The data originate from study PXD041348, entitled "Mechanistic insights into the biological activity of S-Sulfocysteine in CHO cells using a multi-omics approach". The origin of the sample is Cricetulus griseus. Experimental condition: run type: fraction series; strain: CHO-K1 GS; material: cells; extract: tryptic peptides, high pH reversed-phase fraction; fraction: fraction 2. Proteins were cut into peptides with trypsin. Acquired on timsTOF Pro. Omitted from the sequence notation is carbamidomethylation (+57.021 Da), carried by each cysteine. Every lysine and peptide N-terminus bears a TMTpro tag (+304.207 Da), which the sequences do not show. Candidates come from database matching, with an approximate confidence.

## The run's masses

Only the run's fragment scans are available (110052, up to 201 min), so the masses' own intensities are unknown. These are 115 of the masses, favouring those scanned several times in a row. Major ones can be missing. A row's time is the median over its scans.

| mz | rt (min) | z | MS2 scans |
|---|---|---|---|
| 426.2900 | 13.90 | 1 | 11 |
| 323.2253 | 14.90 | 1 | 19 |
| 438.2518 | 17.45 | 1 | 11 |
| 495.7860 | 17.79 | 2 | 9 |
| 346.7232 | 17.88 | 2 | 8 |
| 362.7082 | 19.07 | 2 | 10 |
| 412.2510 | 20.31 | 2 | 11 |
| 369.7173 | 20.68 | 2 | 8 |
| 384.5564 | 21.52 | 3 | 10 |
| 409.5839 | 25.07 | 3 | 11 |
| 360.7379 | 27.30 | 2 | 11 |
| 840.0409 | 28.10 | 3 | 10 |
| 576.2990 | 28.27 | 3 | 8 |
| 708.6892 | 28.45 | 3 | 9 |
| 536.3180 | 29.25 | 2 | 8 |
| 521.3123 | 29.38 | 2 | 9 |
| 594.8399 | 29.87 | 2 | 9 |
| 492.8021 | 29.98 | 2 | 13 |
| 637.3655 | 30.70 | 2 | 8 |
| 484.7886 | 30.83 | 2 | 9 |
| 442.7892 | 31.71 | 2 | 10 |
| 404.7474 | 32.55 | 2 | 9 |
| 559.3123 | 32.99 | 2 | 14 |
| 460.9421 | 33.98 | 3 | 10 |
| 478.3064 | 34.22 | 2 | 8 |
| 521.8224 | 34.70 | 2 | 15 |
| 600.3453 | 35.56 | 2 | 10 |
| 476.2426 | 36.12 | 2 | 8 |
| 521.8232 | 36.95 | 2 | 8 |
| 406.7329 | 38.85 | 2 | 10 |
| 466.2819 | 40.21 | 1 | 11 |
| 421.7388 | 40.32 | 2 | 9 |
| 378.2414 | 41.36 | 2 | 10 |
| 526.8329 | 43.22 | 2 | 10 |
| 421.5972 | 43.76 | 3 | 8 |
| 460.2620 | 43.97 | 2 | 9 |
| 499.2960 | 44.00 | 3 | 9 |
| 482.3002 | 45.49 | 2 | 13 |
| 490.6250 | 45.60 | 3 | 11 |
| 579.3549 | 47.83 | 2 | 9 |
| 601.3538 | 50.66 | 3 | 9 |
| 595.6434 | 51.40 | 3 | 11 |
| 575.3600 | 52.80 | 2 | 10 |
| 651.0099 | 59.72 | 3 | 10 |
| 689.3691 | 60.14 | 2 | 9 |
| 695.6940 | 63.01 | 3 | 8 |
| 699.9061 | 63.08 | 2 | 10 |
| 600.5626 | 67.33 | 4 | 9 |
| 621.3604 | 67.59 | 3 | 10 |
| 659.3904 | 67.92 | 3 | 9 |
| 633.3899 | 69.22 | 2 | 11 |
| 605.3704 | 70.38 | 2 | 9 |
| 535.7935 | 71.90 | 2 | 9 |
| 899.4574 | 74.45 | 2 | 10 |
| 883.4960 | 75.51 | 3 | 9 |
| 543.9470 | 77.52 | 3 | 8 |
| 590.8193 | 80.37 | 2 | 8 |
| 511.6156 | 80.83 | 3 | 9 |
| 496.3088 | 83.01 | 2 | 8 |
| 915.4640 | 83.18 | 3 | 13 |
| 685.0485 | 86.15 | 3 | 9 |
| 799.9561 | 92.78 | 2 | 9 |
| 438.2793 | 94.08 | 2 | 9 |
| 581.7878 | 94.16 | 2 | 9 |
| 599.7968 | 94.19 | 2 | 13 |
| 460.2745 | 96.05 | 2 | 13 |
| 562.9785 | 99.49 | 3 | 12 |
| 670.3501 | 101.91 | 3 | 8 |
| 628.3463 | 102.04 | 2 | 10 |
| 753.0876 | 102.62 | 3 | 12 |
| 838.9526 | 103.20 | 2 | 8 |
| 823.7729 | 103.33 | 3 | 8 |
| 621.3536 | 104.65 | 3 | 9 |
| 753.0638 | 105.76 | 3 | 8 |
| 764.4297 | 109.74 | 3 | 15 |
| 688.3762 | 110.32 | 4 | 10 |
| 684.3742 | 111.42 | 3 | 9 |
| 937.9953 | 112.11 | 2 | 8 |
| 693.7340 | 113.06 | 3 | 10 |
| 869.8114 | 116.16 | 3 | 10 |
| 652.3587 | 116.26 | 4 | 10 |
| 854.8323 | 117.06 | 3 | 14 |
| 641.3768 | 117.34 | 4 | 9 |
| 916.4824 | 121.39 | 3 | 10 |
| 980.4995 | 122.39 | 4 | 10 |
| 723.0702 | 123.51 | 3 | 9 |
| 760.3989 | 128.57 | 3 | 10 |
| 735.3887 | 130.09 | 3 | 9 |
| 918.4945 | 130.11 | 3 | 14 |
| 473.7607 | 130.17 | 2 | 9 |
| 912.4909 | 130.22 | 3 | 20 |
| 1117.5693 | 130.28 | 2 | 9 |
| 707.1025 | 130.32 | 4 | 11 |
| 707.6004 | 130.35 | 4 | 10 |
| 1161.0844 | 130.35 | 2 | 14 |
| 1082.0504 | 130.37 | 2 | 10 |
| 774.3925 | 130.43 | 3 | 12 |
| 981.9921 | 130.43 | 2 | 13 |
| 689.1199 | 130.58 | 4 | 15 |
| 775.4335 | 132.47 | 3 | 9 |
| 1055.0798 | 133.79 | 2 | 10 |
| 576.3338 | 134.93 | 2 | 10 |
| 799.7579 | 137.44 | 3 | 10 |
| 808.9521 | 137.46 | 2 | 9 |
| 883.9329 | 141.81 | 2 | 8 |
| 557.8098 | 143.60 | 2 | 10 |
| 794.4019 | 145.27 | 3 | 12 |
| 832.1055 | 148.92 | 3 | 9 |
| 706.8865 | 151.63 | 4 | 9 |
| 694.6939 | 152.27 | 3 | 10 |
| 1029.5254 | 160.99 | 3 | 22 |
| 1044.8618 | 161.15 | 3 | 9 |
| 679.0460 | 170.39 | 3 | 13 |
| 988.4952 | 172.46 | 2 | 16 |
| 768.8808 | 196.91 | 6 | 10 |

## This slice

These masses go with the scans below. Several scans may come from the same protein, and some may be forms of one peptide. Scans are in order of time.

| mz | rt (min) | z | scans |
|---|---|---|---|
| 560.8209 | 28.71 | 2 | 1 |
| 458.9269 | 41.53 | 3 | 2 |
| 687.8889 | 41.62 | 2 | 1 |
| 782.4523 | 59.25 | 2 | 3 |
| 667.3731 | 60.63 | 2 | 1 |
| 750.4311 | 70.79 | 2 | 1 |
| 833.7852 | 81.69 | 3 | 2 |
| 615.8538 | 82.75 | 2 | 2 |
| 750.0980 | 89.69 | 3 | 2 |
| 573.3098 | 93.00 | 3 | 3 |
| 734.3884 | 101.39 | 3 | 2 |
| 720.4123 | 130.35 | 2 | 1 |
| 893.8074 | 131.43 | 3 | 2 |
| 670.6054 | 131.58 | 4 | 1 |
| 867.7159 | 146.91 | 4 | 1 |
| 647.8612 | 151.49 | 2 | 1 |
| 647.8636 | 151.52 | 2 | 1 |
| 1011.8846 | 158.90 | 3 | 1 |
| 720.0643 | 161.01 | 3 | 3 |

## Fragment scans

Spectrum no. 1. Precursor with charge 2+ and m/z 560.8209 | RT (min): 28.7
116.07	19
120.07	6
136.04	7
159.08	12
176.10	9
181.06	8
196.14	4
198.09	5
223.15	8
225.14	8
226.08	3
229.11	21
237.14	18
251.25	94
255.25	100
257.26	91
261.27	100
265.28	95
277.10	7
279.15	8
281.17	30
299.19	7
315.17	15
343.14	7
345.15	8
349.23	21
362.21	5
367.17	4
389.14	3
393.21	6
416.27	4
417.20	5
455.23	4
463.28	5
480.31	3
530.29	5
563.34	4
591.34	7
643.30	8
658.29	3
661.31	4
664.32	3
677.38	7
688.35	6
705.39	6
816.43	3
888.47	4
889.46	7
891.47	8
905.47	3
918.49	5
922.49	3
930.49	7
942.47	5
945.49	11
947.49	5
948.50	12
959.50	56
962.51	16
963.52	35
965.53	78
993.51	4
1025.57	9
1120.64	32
Ions assigned: 416.27 = y3 +QLR | 530.29 = y4 +N | 463.28 = b2 +GT | 591.34 = b3 +Q | 705.39 = b4 +N | 688.35 = b4-NH3 | 816.43 = b5-NH3 | 563.34 = a3 | 1120.64 = parent
Assignment: GTQNQLR
Conf.: good
Source protein: Zinc finger RNA-binding protein (Zfr, A0A9J7JD48)

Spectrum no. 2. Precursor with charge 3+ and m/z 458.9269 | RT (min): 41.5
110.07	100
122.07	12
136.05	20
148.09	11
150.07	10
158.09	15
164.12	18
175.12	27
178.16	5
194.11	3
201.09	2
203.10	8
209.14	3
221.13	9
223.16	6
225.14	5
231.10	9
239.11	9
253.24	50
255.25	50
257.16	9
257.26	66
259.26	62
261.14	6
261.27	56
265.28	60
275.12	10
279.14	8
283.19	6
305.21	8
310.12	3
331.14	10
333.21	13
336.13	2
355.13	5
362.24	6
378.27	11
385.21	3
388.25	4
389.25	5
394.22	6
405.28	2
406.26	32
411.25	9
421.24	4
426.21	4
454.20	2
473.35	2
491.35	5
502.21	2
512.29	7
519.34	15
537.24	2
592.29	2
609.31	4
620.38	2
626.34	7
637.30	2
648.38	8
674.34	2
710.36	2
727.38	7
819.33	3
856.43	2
Ions assigned: 175.12 = y1 +R | 411.25 = y3 +HV | 512.29 = y4 +T | 626.34 = y5 +N | 727.38 = y6 +T | 856.43 = y7 +E | 406.26 = b1 +T | 519.34 = b2 +L | 648.38 = b3 +E | 158.09 = y1-NH3 | 257.16 = y2-NH3 | 394.22 = y3-NH3 | 609.31 = y5-NH3 | 710.36 = y6-NH3 | 378.27 = a1 | 491.35 = a2 | 620.38 = a3 | 454.20 = int TNTH | 110.07 = imm H | 305.21 = whole tag
Assignment: TLETNTHVR
Conf.: firm
Source protein: Tropomodulin 3 (Tmod3, A0A8C2M4F0)

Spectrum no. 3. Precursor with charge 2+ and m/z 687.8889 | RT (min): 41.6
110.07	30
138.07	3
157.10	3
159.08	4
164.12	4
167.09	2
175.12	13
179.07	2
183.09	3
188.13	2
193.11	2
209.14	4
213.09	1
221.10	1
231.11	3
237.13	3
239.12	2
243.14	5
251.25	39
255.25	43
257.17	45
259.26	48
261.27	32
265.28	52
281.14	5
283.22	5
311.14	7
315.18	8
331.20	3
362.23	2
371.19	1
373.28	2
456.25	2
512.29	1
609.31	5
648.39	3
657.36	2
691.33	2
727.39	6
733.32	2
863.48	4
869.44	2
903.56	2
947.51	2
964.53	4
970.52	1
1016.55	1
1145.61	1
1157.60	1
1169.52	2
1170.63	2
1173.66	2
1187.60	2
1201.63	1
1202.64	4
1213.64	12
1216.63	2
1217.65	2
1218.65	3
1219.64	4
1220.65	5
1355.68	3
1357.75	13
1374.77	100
The same neutral mass as scan 2, in a different charge state and at about the same time. The peaks in common include that scan's b3, y1, y4 and y6.
Ions assigned: 175.12 = y1 +R | 512.29 = y4 +THV | 727.39 = y6 +TN | 648.39 = b3 +TLE | 863.48 = b5 +TN | 964.53 = b6 +T | 609.31 = y5-NH3 | 947.51 = b6-NH3 | 1374.77 = parent | 110.07 = imm H
Assignment: TLETNTHVR
Conf.: good
Source protein: Tropomodulin 3 (Tmod3, A0A8C2M4F0)

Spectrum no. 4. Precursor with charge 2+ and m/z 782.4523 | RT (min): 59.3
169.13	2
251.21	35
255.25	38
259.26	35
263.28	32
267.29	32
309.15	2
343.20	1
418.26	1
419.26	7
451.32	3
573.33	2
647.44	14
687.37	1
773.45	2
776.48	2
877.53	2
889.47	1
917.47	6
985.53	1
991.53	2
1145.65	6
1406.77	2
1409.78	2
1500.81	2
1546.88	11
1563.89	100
Ions assigned: 451.32 = y1 +K | 647.44 = y3 +PV | 776.48 = y4 +E | 877.53 = y5 +T | 1145.65 = y8 +PGN | 419.26 = b1 +N | 573.33 = b3 +PG | 687.37 = b4 +N | 917.47 = b6 +TE | 889.47 = a6 | 773.45 = parent-H2O++ | 1563.89 = parent
Assignment: NPGNTEPVK
Conf.: good
Source protein: Pre-rRNA-processing protein TSR1 homolog (Tsr1, A0A9J7GF57)

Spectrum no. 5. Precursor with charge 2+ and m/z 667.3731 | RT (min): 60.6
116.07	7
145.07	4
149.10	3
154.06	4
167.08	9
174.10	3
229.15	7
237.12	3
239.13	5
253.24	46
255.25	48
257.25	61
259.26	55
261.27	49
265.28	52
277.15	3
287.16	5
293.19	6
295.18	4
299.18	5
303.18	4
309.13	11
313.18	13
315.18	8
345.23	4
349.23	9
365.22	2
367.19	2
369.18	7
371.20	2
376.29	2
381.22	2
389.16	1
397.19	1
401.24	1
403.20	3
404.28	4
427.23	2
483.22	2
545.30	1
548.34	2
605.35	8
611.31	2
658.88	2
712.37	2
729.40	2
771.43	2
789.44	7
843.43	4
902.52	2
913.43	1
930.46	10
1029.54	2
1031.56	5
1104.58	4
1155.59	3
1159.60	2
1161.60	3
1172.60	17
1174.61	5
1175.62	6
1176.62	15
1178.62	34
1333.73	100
Ions assigned: 303.18 = y2 +QR | 545.30 = y4 +LE | 729.40 = y6 +PS | 843.43 = y8 +GG | 930.46 = y9 +S | 404.28 = b1 +V | 548.34 = b3 +SG | 605.35 = b4 +G | 789.44 = b6 +PS | 902.52 = b7 +L | 1031.56 = b8 +E | 712.37 = y6-NH3 | 913.43 = y9-NH3 | 771.43 = b6-H2O | 376.29 = a1 | 1333.73 = parent
Assignment: VSGGPSLEQR
Conf.: good
Source protein: Eukaryotic translation initiation factor 3 subunit L (Eif3l, A0A8C2MQ91)

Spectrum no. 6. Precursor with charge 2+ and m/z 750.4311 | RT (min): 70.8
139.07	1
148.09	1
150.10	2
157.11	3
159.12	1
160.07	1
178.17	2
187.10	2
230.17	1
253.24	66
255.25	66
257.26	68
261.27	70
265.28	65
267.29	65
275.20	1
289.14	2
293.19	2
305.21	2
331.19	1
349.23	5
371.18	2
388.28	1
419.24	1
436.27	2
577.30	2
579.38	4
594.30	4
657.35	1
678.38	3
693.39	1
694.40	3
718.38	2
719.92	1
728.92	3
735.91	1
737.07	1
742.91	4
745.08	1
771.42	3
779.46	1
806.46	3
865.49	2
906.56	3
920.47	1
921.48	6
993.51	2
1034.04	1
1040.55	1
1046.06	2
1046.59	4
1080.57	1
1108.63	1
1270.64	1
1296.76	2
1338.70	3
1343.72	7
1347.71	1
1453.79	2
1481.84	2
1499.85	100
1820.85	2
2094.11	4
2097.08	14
Ions assigned: 579.38 = y2 +QK | 694.40 = y3 +D | 906.56 = y5 +VI | 1108.63 = y7 +SD | 594.30 = b3 +SSD | 693.39 = b4 +V | 806.46 = b5 +I | 921.48 = b6 +D | 305.21 = whole tag
Assignment: SSDVIDQK
Conf.: tentative
Source protein: Eukaryotic translation initiation factor 3 subunit L (Eif3l, A0A8C2MQ91), if the peptide is right

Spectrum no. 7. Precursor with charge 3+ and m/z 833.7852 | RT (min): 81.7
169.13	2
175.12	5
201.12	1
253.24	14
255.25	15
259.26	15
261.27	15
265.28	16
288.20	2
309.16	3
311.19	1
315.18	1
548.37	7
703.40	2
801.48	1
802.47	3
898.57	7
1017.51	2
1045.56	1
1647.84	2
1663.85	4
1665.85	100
Ions assigned: 548.37 = y2 +PK | 898.57 = y6 | 703.40 = b4 | 802.47 = b5 +V | 1045.56 = b7 +NE
Assignment: NVGQVNEQDGGAQPGPVPK
Conf.: good
Source protein: Wolframin (Wfs1, G3GWD5)

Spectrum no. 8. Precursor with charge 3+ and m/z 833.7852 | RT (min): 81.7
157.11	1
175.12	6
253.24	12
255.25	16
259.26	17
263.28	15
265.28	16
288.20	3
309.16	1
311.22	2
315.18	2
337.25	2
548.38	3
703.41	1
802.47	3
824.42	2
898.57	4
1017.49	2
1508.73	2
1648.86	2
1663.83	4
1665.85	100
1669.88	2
Same precursor as scan 7 and at about the same time. Recurring here: scan 7's b4, b5, y2 and y6.
Ions assigned: 548.38 = y2 +PK | 898.57 = y6 | 703.41 = b4 | 802.47 = b5 +V
Assignment: NVGQVNEQDGGAQPGPVPK
Conf.: tentative
Source protein: Wolframin (Wfs1, G3GWD5), if the peptide is right

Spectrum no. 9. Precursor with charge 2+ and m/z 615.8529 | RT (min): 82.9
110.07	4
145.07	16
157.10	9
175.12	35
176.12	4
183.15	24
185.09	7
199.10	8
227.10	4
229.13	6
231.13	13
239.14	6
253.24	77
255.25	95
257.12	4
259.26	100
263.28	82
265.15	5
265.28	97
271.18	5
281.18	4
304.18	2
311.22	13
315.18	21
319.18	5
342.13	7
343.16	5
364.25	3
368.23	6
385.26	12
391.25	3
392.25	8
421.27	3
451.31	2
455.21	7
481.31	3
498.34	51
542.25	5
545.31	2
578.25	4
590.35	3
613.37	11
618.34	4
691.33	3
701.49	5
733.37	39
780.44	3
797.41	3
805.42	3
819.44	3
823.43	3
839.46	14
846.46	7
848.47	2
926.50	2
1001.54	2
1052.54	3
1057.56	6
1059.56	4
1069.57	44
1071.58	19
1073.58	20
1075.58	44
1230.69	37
Ions assigned: 175.12 = y1 +R | 385.26 = y3 +PL | 498.34 = y4 +L | 613.37 = y5 +D | 839.46 = y7 +PE | 392.25 = b1 +S | 618.34 = b3 +PE | 733.37 = b4 +D | 846.46 = b5 +L | 271.18 = y2-NH3 | 368.23 = y3-NH3 | 481.31 = y4-NH3 | 364.25 = a1 | 590.35 = a3
Assignment: SPEDLPLR
Conf.: firm
Source protein: Wolframin (Wfs1, G3GWD5)

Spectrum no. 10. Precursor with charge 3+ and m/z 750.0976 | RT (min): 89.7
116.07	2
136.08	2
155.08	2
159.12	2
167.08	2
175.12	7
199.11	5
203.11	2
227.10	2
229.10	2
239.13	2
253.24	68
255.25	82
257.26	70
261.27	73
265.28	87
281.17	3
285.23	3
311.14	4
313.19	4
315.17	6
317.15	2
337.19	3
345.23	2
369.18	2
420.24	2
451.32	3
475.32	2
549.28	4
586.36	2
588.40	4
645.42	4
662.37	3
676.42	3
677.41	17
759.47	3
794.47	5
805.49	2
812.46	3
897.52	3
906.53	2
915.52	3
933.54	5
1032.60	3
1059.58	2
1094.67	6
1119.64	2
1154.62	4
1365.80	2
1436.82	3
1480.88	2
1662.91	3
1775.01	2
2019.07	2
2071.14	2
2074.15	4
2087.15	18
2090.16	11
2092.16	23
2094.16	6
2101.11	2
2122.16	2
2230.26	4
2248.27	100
Ions assigned: 175.12 = y1 +R | 345.23 = y3 +AV | 586.36 = y5 +LQ | 812.46 = y7 +PE | 1154.62 = y11 | 420.24 = b1 +D | 549.28 = b2 +E | 662.37 = b3 +I | 1094.67 = b4 +K | 1365.80 = b7 +PSS | 1436.82 = b8 +A | 1662.91 = b10 +PE | 2074.15 = b14 | 794.47 = y7-H2O | 906.53 = y14-NH3++ | 2248.27 = parent
Assignment: DEIKPSSAPELQAVR
Conf.: good
Source protein: Coatomer subunit epsilon (COPE, Q60445)

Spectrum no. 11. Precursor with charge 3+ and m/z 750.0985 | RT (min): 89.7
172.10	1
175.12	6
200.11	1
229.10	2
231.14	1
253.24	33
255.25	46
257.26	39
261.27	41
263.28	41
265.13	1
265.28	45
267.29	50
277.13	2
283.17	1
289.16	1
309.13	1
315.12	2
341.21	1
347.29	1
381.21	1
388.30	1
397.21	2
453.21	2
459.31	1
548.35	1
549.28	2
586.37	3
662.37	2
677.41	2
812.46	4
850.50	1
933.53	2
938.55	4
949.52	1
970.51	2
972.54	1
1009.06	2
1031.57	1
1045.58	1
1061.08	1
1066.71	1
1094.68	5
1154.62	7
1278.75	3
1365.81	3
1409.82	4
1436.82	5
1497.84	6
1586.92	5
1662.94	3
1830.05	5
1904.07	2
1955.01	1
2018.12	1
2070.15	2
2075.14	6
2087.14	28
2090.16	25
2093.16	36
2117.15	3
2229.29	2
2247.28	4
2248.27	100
Same precursor as scan 10 and at about the same time. Recurring here: scan 10's b4, b7, b8, b10, y1, y5, y7 and y11.
Ions assigned: 175.12 = y1 +R | 586.37 = y5 | 812.46 = y7 +PE | 1154.62 = y11 | 1586.92 = y12 +K | 850.50 = y13++ +I | 549.28 = b2 +DE | 662.37 = b3 +I | 1094.68 = b4 +K | 1278.75 = b6 +PS | 1365.81 = b7 +S | 1436.82 = b8 +A | 1662.94 = b10 +PE | 1904.07 = b12 +LQ | 2248.27 = parent
Assignment: DEIKPSSAPELQAVR
Conf.: good
Source protein: Coatomer subunit epsilon (COPE, Q60445)

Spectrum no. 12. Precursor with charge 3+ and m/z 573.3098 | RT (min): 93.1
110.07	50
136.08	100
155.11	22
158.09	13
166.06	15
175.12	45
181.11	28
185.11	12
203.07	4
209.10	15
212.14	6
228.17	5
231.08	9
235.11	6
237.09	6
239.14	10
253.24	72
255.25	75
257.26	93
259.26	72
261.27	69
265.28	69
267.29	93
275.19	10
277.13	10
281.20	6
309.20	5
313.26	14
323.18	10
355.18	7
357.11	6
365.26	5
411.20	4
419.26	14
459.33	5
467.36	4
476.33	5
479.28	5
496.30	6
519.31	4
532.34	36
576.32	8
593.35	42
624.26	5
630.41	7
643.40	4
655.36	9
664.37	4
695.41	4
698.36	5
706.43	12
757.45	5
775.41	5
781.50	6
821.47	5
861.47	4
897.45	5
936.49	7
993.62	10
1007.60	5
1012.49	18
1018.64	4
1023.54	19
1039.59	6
Ions assigned: 175.12 = y1 +R | 496.30 = y4 +HAL | 593.35 = y5 +P | 706.43 = y6 +I | 821.47 = y7 +D | 936.49 = y8 +D | 1023.54 = y9 +S | 419.26 = b1 +N | 532.34 = b2 +L | 695.41 = b3 +Y | 897.45 = b5 +SD | 1012.49 = b6 +D | 576.32 = y5-NH3 | 110.07 = imm H
Assignment: NLYSDDIPHALR
Conf.: firm
Source protein: Eukaryotic translation initiation factor 3 subunit E (Eif3e, A0A8C2LQW5)

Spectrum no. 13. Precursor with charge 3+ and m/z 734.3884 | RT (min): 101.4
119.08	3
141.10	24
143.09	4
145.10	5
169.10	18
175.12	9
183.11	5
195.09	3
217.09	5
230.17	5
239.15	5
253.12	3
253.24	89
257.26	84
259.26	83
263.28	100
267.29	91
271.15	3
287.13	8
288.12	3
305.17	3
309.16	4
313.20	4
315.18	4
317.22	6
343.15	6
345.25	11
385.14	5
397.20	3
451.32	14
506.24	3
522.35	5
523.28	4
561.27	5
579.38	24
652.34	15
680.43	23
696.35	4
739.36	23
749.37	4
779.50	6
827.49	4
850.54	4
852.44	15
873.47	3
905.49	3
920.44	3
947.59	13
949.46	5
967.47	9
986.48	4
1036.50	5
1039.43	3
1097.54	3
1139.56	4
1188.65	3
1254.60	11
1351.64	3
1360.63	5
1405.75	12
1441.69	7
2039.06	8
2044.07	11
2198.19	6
Ions assigned: 451.32 = y1 +K | 522.35 = y2 +A | 579.38 = y3 +G | 680.43 = y4 +T | 779.50 = y5 +V | 850.54 = y6 +A | 947.59 = y7 +P | 523.28 = b2 +MS | 652.34 = b3 +E | 739.36 = b4 +S | 852.44 = b5 +L | 967.47 = b6 +D | 1139.56 = b8 +TA | 1254.60 = b9 +D | 1351.64 = b10 +P | 949.46 = b6-H2O | 288.12 = int DTA
Assignment: MSESLDTADPAVTGAK
Conf.: firm
Source protein: Ras-related protein Rab-3 (Rab3a, G3H4A8)

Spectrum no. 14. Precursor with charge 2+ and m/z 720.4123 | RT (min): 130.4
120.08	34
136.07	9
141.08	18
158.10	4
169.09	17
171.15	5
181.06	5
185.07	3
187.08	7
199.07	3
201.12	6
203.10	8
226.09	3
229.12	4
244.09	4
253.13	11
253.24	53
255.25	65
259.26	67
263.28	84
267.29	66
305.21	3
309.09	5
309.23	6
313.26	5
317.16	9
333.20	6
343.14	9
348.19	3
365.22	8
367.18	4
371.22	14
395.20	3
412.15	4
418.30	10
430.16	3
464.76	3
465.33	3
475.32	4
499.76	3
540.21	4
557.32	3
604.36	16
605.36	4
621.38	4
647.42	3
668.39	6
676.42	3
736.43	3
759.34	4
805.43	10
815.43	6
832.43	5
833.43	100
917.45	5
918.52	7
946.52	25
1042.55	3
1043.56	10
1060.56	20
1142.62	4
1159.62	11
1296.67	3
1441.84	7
Ions assigned: no ion series assigned
Assignment: not identified

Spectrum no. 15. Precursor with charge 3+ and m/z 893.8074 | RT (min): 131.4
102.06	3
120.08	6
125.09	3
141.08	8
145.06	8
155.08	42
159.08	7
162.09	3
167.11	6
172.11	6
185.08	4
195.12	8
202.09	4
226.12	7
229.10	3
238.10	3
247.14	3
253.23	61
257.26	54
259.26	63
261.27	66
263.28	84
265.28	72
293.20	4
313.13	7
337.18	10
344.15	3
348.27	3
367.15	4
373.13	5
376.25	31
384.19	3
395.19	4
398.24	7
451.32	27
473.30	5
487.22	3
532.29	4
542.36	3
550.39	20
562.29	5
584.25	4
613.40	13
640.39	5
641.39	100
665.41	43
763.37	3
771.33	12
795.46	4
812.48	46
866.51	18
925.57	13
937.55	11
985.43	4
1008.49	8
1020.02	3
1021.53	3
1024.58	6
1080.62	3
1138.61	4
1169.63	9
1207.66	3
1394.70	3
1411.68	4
Ions assigned: 451.32 = y1 +K | 550.39 = y2 +V | 665.41 = y3 +D | 812.48 = y4 +F | 925.57 = y5 +L | 1169.63 = y7 +DE | 1020.02 = y18++ | 376.25 = b1 +A | 473.30 = b2 +P | 641.39 = b4 +PA | 795.46 = b6 +PG | 866.51 = b7 +A | 937.55 = b8 +A | 1024.58 = b9 +S | 1138.61 = b11 +GG | 542.36 = a3 | 613.40 = a4 | 226.12 = int APG | 344.15 = int EVD | 384.19 = int PGAAS | 102.06 = imm E | 120.08 = imm F
Assignment: APPAPGAASGGSGEVDELFDVK
Conf.: firm
Source protein: Coatomer subunit epsilon (COPE, Q60445)

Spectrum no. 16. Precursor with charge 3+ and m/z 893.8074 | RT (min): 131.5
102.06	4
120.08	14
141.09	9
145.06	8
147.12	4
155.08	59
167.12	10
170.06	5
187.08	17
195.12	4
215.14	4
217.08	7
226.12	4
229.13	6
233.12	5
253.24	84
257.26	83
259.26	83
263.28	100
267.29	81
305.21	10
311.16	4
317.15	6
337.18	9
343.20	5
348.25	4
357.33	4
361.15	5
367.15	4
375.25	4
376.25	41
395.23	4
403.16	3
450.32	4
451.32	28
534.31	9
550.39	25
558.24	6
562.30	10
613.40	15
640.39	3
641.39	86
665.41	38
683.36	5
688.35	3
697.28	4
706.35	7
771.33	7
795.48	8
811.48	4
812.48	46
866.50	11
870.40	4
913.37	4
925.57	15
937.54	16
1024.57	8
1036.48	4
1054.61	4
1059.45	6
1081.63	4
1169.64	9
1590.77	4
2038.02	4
The same precursor as scan 15 and at about the same time. Shared peaks include scan 15's b8, b9, y1, y2, y3, y4, y5 and y7.
Ions assigned: 451.32 = y1 +K | 550.39 = y2 +V | 665.41 = y3 +D | 812.48 = y4 +F | 925.57 = y5 +L | 1054.61 = y6 +E | 1169.64 = y7 +D | 376.25 = b1 +A | 641.39 = b4 +PPA | 866.50 = b7 +PGA | 937.54 = b8 +A | 1024.57 = b9 +S | 348.25 = a1 | 613.40 = a4 | 226.12 = int APG | 120.08 = imm F | 305.21 = whole tag
Assignment: APPAPGAASGGSGEVDELFDVK
Conf.: firm
Source protein: Coatomer subunit epsilon (COPE, Q60445)

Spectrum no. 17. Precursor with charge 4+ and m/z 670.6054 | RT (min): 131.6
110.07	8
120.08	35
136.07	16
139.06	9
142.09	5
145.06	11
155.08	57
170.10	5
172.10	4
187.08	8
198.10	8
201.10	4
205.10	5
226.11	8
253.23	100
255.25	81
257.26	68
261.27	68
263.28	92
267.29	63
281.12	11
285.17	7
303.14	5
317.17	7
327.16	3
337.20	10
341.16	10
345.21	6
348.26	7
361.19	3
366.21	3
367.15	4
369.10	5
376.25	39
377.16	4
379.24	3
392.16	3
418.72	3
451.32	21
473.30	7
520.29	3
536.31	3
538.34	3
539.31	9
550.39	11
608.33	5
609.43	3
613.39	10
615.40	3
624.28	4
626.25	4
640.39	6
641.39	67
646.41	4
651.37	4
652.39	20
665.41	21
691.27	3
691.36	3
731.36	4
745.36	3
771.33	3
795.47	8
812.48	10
The same neutral mass as scan 15, at another charge and at about the same time. The peaks in common include scan 15's b1, b2, b4, b6, y1, y2, y3 and y4.
Ions assigned: 451.32 = y1 +K | 550.39 = y2 +V | 665.41 = y3 +D | 812.48 = y4 +F | 376.25 = b1 +A | 473.30 = b2 +P | 641.39 = b4 +PA | 795.47 = b6 +PG | 348.26 = a1 | 613.39 = a4 | 120.08 = imm F
Assignment: APPAPGAASGGSGEVDELFDVK
Conf.: good
Source protein: Coatomer subunit epsilon (COPE, Q60445)

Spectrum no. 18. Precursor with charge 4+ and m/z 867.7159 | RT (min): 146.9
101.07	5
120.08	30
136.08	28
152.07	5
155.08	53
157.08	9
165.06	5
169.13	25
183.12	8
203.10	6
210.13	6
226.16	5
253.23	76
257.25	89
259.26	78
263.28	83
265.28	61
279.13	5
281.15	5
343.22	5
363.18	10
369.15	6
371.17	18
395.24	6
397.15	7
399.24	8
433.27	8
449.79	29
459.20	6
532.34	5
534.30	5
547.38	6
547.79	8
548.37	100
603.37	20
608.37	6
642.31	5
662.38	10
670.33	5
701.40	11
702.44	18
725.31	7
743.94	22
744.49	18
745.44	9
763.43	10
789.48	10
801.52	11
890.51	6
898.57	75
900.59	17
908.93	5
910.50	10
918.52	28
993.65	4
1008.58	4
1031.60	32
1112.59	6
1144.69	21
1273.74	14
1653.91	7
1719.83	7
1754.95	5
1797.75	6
Ions assigned: 226.16 = y1++ +K | 548.37 = y2 +P | 744.49 = y4 +PV | 801.52 = y5 +G | 898.57 = y6 +P | 449.79 = y6++ | 433.27 = b1 +Q | 532.34 = b2 +V | 603.37 = b3 +A | 702.44 = b4 +V | 789.48 = b5 +S | 918.52 = b6 +E | 1031.60 = b7 +L | 1144.69 = b8 +L | 1273.74 = b9 +E | 1653.91 = b13-H2O | 101.07 = imm Q
Assignment: QVAVSELLENVGQVNEQDGGAQPGPVPK
Conf.: firm
Source protein: Wolframin (Wfs1, G3GWD5)

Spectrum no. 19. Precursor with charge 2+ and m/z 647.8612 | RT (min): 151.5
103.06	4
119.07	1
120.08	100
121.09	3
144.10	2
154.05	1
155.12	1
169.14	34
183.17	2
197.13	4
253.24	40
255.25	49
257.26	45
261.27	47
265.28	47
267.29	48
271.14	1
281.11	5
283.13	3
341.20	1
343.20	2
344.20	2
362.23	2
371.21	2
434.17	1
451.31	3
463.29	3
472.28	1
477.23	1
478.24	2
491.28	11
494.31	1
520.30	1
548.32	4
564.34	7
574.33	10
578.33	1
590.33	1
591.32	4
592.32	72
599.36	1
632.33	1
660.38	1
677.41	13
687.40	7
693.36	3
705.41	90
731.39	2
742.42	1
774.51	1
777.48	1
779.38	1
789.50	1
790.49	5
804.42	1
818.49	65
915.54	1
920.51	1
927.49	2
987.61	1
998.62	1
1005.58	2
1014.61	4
Ions assigned: 281.11 = y2 +FD | 477.23 = y4 +PV | 362.23 = b1 +G | 491.28 = b2 +E | 592.32 = b3 +T | 705.41 = b4 +I | 818.49 = b5 +L | 915.54 = b6 +P | 1014.61 = b7 +V | 687.40 = b4-H2O | 463.29 = a2 | 564.34 = a3 | 677.41 = a4 | 790.49 = a5 | 344.20 = int PVF | 120.08 = imm F | 121.09 = imm F isotope
Assignment: GETILPVFD
Conf.: firm
Source protein: Tropomodulin 3 (Tmod3, A0A8C2M4F0)

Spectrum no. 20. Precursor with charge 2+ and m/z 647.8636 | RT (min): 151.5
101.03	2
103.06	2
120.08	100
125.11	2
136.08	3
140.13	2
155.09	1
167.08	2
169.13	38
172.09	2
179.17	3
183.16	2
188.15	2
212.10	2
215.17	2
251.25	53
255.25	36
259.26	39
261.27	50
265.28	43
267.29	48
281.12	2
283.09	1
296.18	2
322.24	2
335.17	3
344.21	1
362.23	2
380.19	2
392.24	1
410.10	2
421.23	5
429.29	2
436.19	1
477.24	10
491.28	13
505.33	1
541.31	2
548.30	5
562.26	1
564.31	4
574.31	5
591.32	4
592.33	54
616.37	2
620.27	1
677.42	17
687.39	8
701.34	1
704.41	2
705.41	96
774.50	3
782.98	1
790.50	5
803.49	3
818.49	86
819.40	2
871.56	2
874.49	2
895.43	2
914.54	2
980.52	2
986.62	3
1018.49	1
Same precursor as scan 19 and at about the same time. Shared peaks include that scan's b1, b2, b3, b4, b5, y2 and y4.
Ions assigned: 281.12 = y2 +FD | 380.19 = y3 +V | 477.24 = y4 +P | 362.23 = b1 +G | 491.28 = b2 +E | 592.33 = b3 +T | 705.41 = b4 +I | 818.49 = b5 +L | 574.31 = b3-H2O | 687.39 = b4-H2O | 677.42 = a4 | 790.50 = a5 | 120.08 = imm F
Assignment: GETILPVFD
Conf.: firm
Source protein: Tropomodulin 3 (Tmod3, A0A8C2M4F0)

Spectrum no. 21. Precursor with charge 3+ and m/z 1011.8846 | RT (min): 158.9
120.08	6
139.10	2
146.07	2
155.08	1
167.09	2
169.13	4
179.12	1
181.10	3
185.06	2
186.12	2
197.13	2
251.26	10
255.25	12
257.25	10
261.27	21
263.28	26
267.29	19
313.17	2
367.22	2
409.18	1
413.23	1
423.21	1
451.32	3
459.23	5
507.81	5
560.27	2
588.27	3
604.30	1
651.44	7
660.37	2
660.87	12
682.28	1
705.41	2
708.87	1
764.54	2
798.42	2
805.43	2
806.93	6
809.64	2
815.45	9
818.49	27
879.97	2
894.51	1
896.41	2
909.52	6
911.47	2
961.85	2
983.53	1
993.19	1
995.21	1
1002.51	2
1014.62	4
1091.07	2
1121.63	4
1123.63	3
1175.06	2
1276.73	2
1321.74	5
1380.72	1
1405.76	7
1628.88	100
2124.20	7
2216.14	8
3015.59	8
Relative to scan 20, the neutral mass is about 1738.92 Da heavier. Recurring here: that scan's b4 and b5. Shifted by that mass: that scan's y4 to 2216.14 (y17 here).
Ions assigned: 451.32 = y1 +K | 651.44 = y3 +SL | 909.52 = y5 +EE | 660.87 = y9++ | 1628.88 = y12 +PPN | 2216.14 = y17 | 705.41 = b4 | 818.49 = b5 +L | 1014.62 = b7 +PV | 1405.76 = b10 +FDE | 169.13 = int PV-CO | 197.13 = int PV | 459.23 = int PVFD | 120.08 = imm F
Assignment: GETILPVFDEPPNPTNVEESLK
Conf.: good
Source protein: Tropomodulin 3 (Tmod3, A0A8C2M4F0)

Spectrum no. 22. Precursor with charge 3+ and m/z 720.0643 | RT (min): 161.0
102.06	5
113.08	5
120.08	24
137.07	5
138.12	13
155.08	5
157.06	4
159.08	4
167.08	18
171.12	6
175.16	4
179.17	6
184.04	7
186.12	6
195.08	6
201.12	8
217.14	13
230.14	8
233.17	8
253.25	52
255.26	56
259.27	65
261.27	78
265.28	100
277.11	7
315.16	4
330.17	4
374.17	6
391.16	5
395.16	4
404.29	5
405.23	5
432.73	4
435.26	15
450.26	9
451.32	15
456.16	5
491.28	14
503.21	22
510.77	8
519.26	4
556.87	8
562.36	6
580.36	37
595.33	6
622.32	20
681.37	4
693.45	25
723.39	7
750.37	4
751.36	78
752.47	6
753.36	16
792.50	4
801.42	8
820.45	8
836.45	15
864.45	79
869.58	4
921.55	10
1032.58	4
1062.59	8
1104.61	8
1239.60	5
Ions assigned: 451.32 = y1 +K | 580.36 = y2 +E | 693.45 = y3 +L | 792.50 = y4 +V | 921.55 = y5 +E | 491.28 = b2 +AD | 622.32 = b3 +M | 751.36 = b4 +E | 864.45 = b5 +I | 1032.58 = y6-H2O | 836.45 = a5 | 374.17 = int MEI | 503.21 = int PFEE | 102.06 = imm E | 120.08 = imm F
Assignment: ADMEIPFEEVLEK
Conf.: good
Source protein: Wolframin (Wfs1, G3GWD5)

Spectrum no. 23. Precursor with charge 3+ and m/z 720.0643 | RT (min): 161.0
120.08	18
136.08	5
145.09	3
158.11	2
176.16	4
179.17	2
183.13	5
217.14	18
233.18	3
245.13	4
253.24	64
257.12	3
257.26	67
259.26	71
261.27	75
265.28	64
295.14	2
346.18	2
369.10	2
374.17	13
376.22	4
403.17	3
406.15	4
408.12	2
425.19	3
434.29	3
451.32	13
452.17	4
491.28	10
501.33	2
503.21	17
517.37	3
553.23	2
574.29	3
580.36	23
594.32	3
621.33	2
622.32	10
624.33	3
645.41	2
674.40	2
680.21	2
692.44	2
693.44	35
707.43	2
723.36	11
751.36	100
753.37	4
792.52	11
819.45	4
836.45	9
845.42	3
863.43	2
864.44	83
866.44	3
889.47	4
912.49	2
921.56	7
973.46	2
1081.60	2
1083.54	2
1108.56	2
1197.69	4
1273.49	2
The same precursor as scan 22 and at about the same time. The peaks in common include scan 22's b3, b4, b5, y1, y2, y3, y4 and y5.
Ions assigned: 451.32 = y1 +K | 580.36 = y2 +E | 693.44 = y3 +L | 792.52 = y4 +V | 921.56 = y5 +E | 1197.69 = y7 +FE | 491.28 = b2 +AD | 622.32 = b3 +M | 751.36 = b4 +E | 864.44 = b5 +I | 1108.56 = b7 +PF | 434.29 = y1-NH3 | 594.32 = a3 | 836.45 = a5 | 374.17 = int MEI | 503.21 = int PFEE | 120.08 = imm F
Assignment: ADMEIPFEEVLEK
Conf.: good
Source protein: Wolframin (Wfs1, G3GWD5)

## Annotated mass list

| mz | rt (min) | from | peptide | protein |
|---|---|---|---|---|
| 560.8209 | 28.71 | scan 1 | GTQNQLR | Zfr |
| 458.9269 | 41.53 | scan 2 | TLETNTHVR | Tmod3 |
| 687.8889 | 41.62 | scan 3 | TLETNTHVR | Tmod3 |
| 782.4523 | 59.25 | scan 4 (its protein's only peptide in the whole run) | NPGNTEPVK | Tsr1 (rests on one peptide) |
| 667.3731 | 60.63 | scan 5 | VSGGPSLEQR | Eif3l |
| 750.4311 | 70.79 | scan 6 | SSDVIDQK (only a guess) | Eif3l, if the peptide is right |
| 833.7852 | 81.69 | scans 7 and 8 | NVGQVNEQDGGAQPGPVPK | Wfs1 |
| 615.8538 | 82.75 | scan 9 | SPEDLPLR | Wfs1 |
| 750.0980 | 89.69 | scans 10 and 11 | DEIKPSSAPELQAVR | COPE |
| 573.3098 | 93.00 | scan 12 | NLYSDDIPHALR | Eif3e |
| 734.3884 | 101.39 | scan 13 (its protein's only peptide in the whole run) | MSESLDTADPAVTGAK | Rab3a (rests on one peptide) |
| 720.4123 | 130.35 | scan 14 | unknown | - |
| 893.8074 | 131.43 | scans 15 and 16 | APPAPGAASGGSGEVDELFDVK | COPE |
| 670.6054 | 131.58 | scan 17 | APPAPGAASGGSGEVDELFDVK | COPE |
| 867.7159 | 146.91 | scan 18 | QVAVSELLENVGQVNEQDGGAQPGPVPK | Wfs1 |
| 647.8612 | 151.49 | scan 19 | GETILPVFD | Tmod3 |
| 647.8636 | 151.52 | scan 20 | GETILPVFD | Tmod3 |
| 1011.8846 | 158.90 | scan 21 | GETILPVFDEPPNPTNVEESLK | Tmod3 |
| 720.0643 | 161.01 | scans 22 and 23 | ADMEIPFEEVLEK | Wfs1 |

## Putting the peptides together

- Scans 2, 3, 19, 20 and 21: 3 peptides of Tropomodulin 3 (Tmod3, A0A8C2M4F0). These scans cover residues 170-191 and 222-230 of its 352 residues.
- Scans 7, 9, 18, 22 and 23: 4 peptides of Wolframin (Wfs1, G3GWD5). These scans cover residues 82-94, 194-221 and 279-286 of its 889 residues. Scan 8 may belong here too.
- Scans 10, 11, 15, 16 and 17: 2 peptides of Coatomer subunit epsilon (COPE, Q60445). These scans cover residues 2-23 and 71-85 of its 308 residues.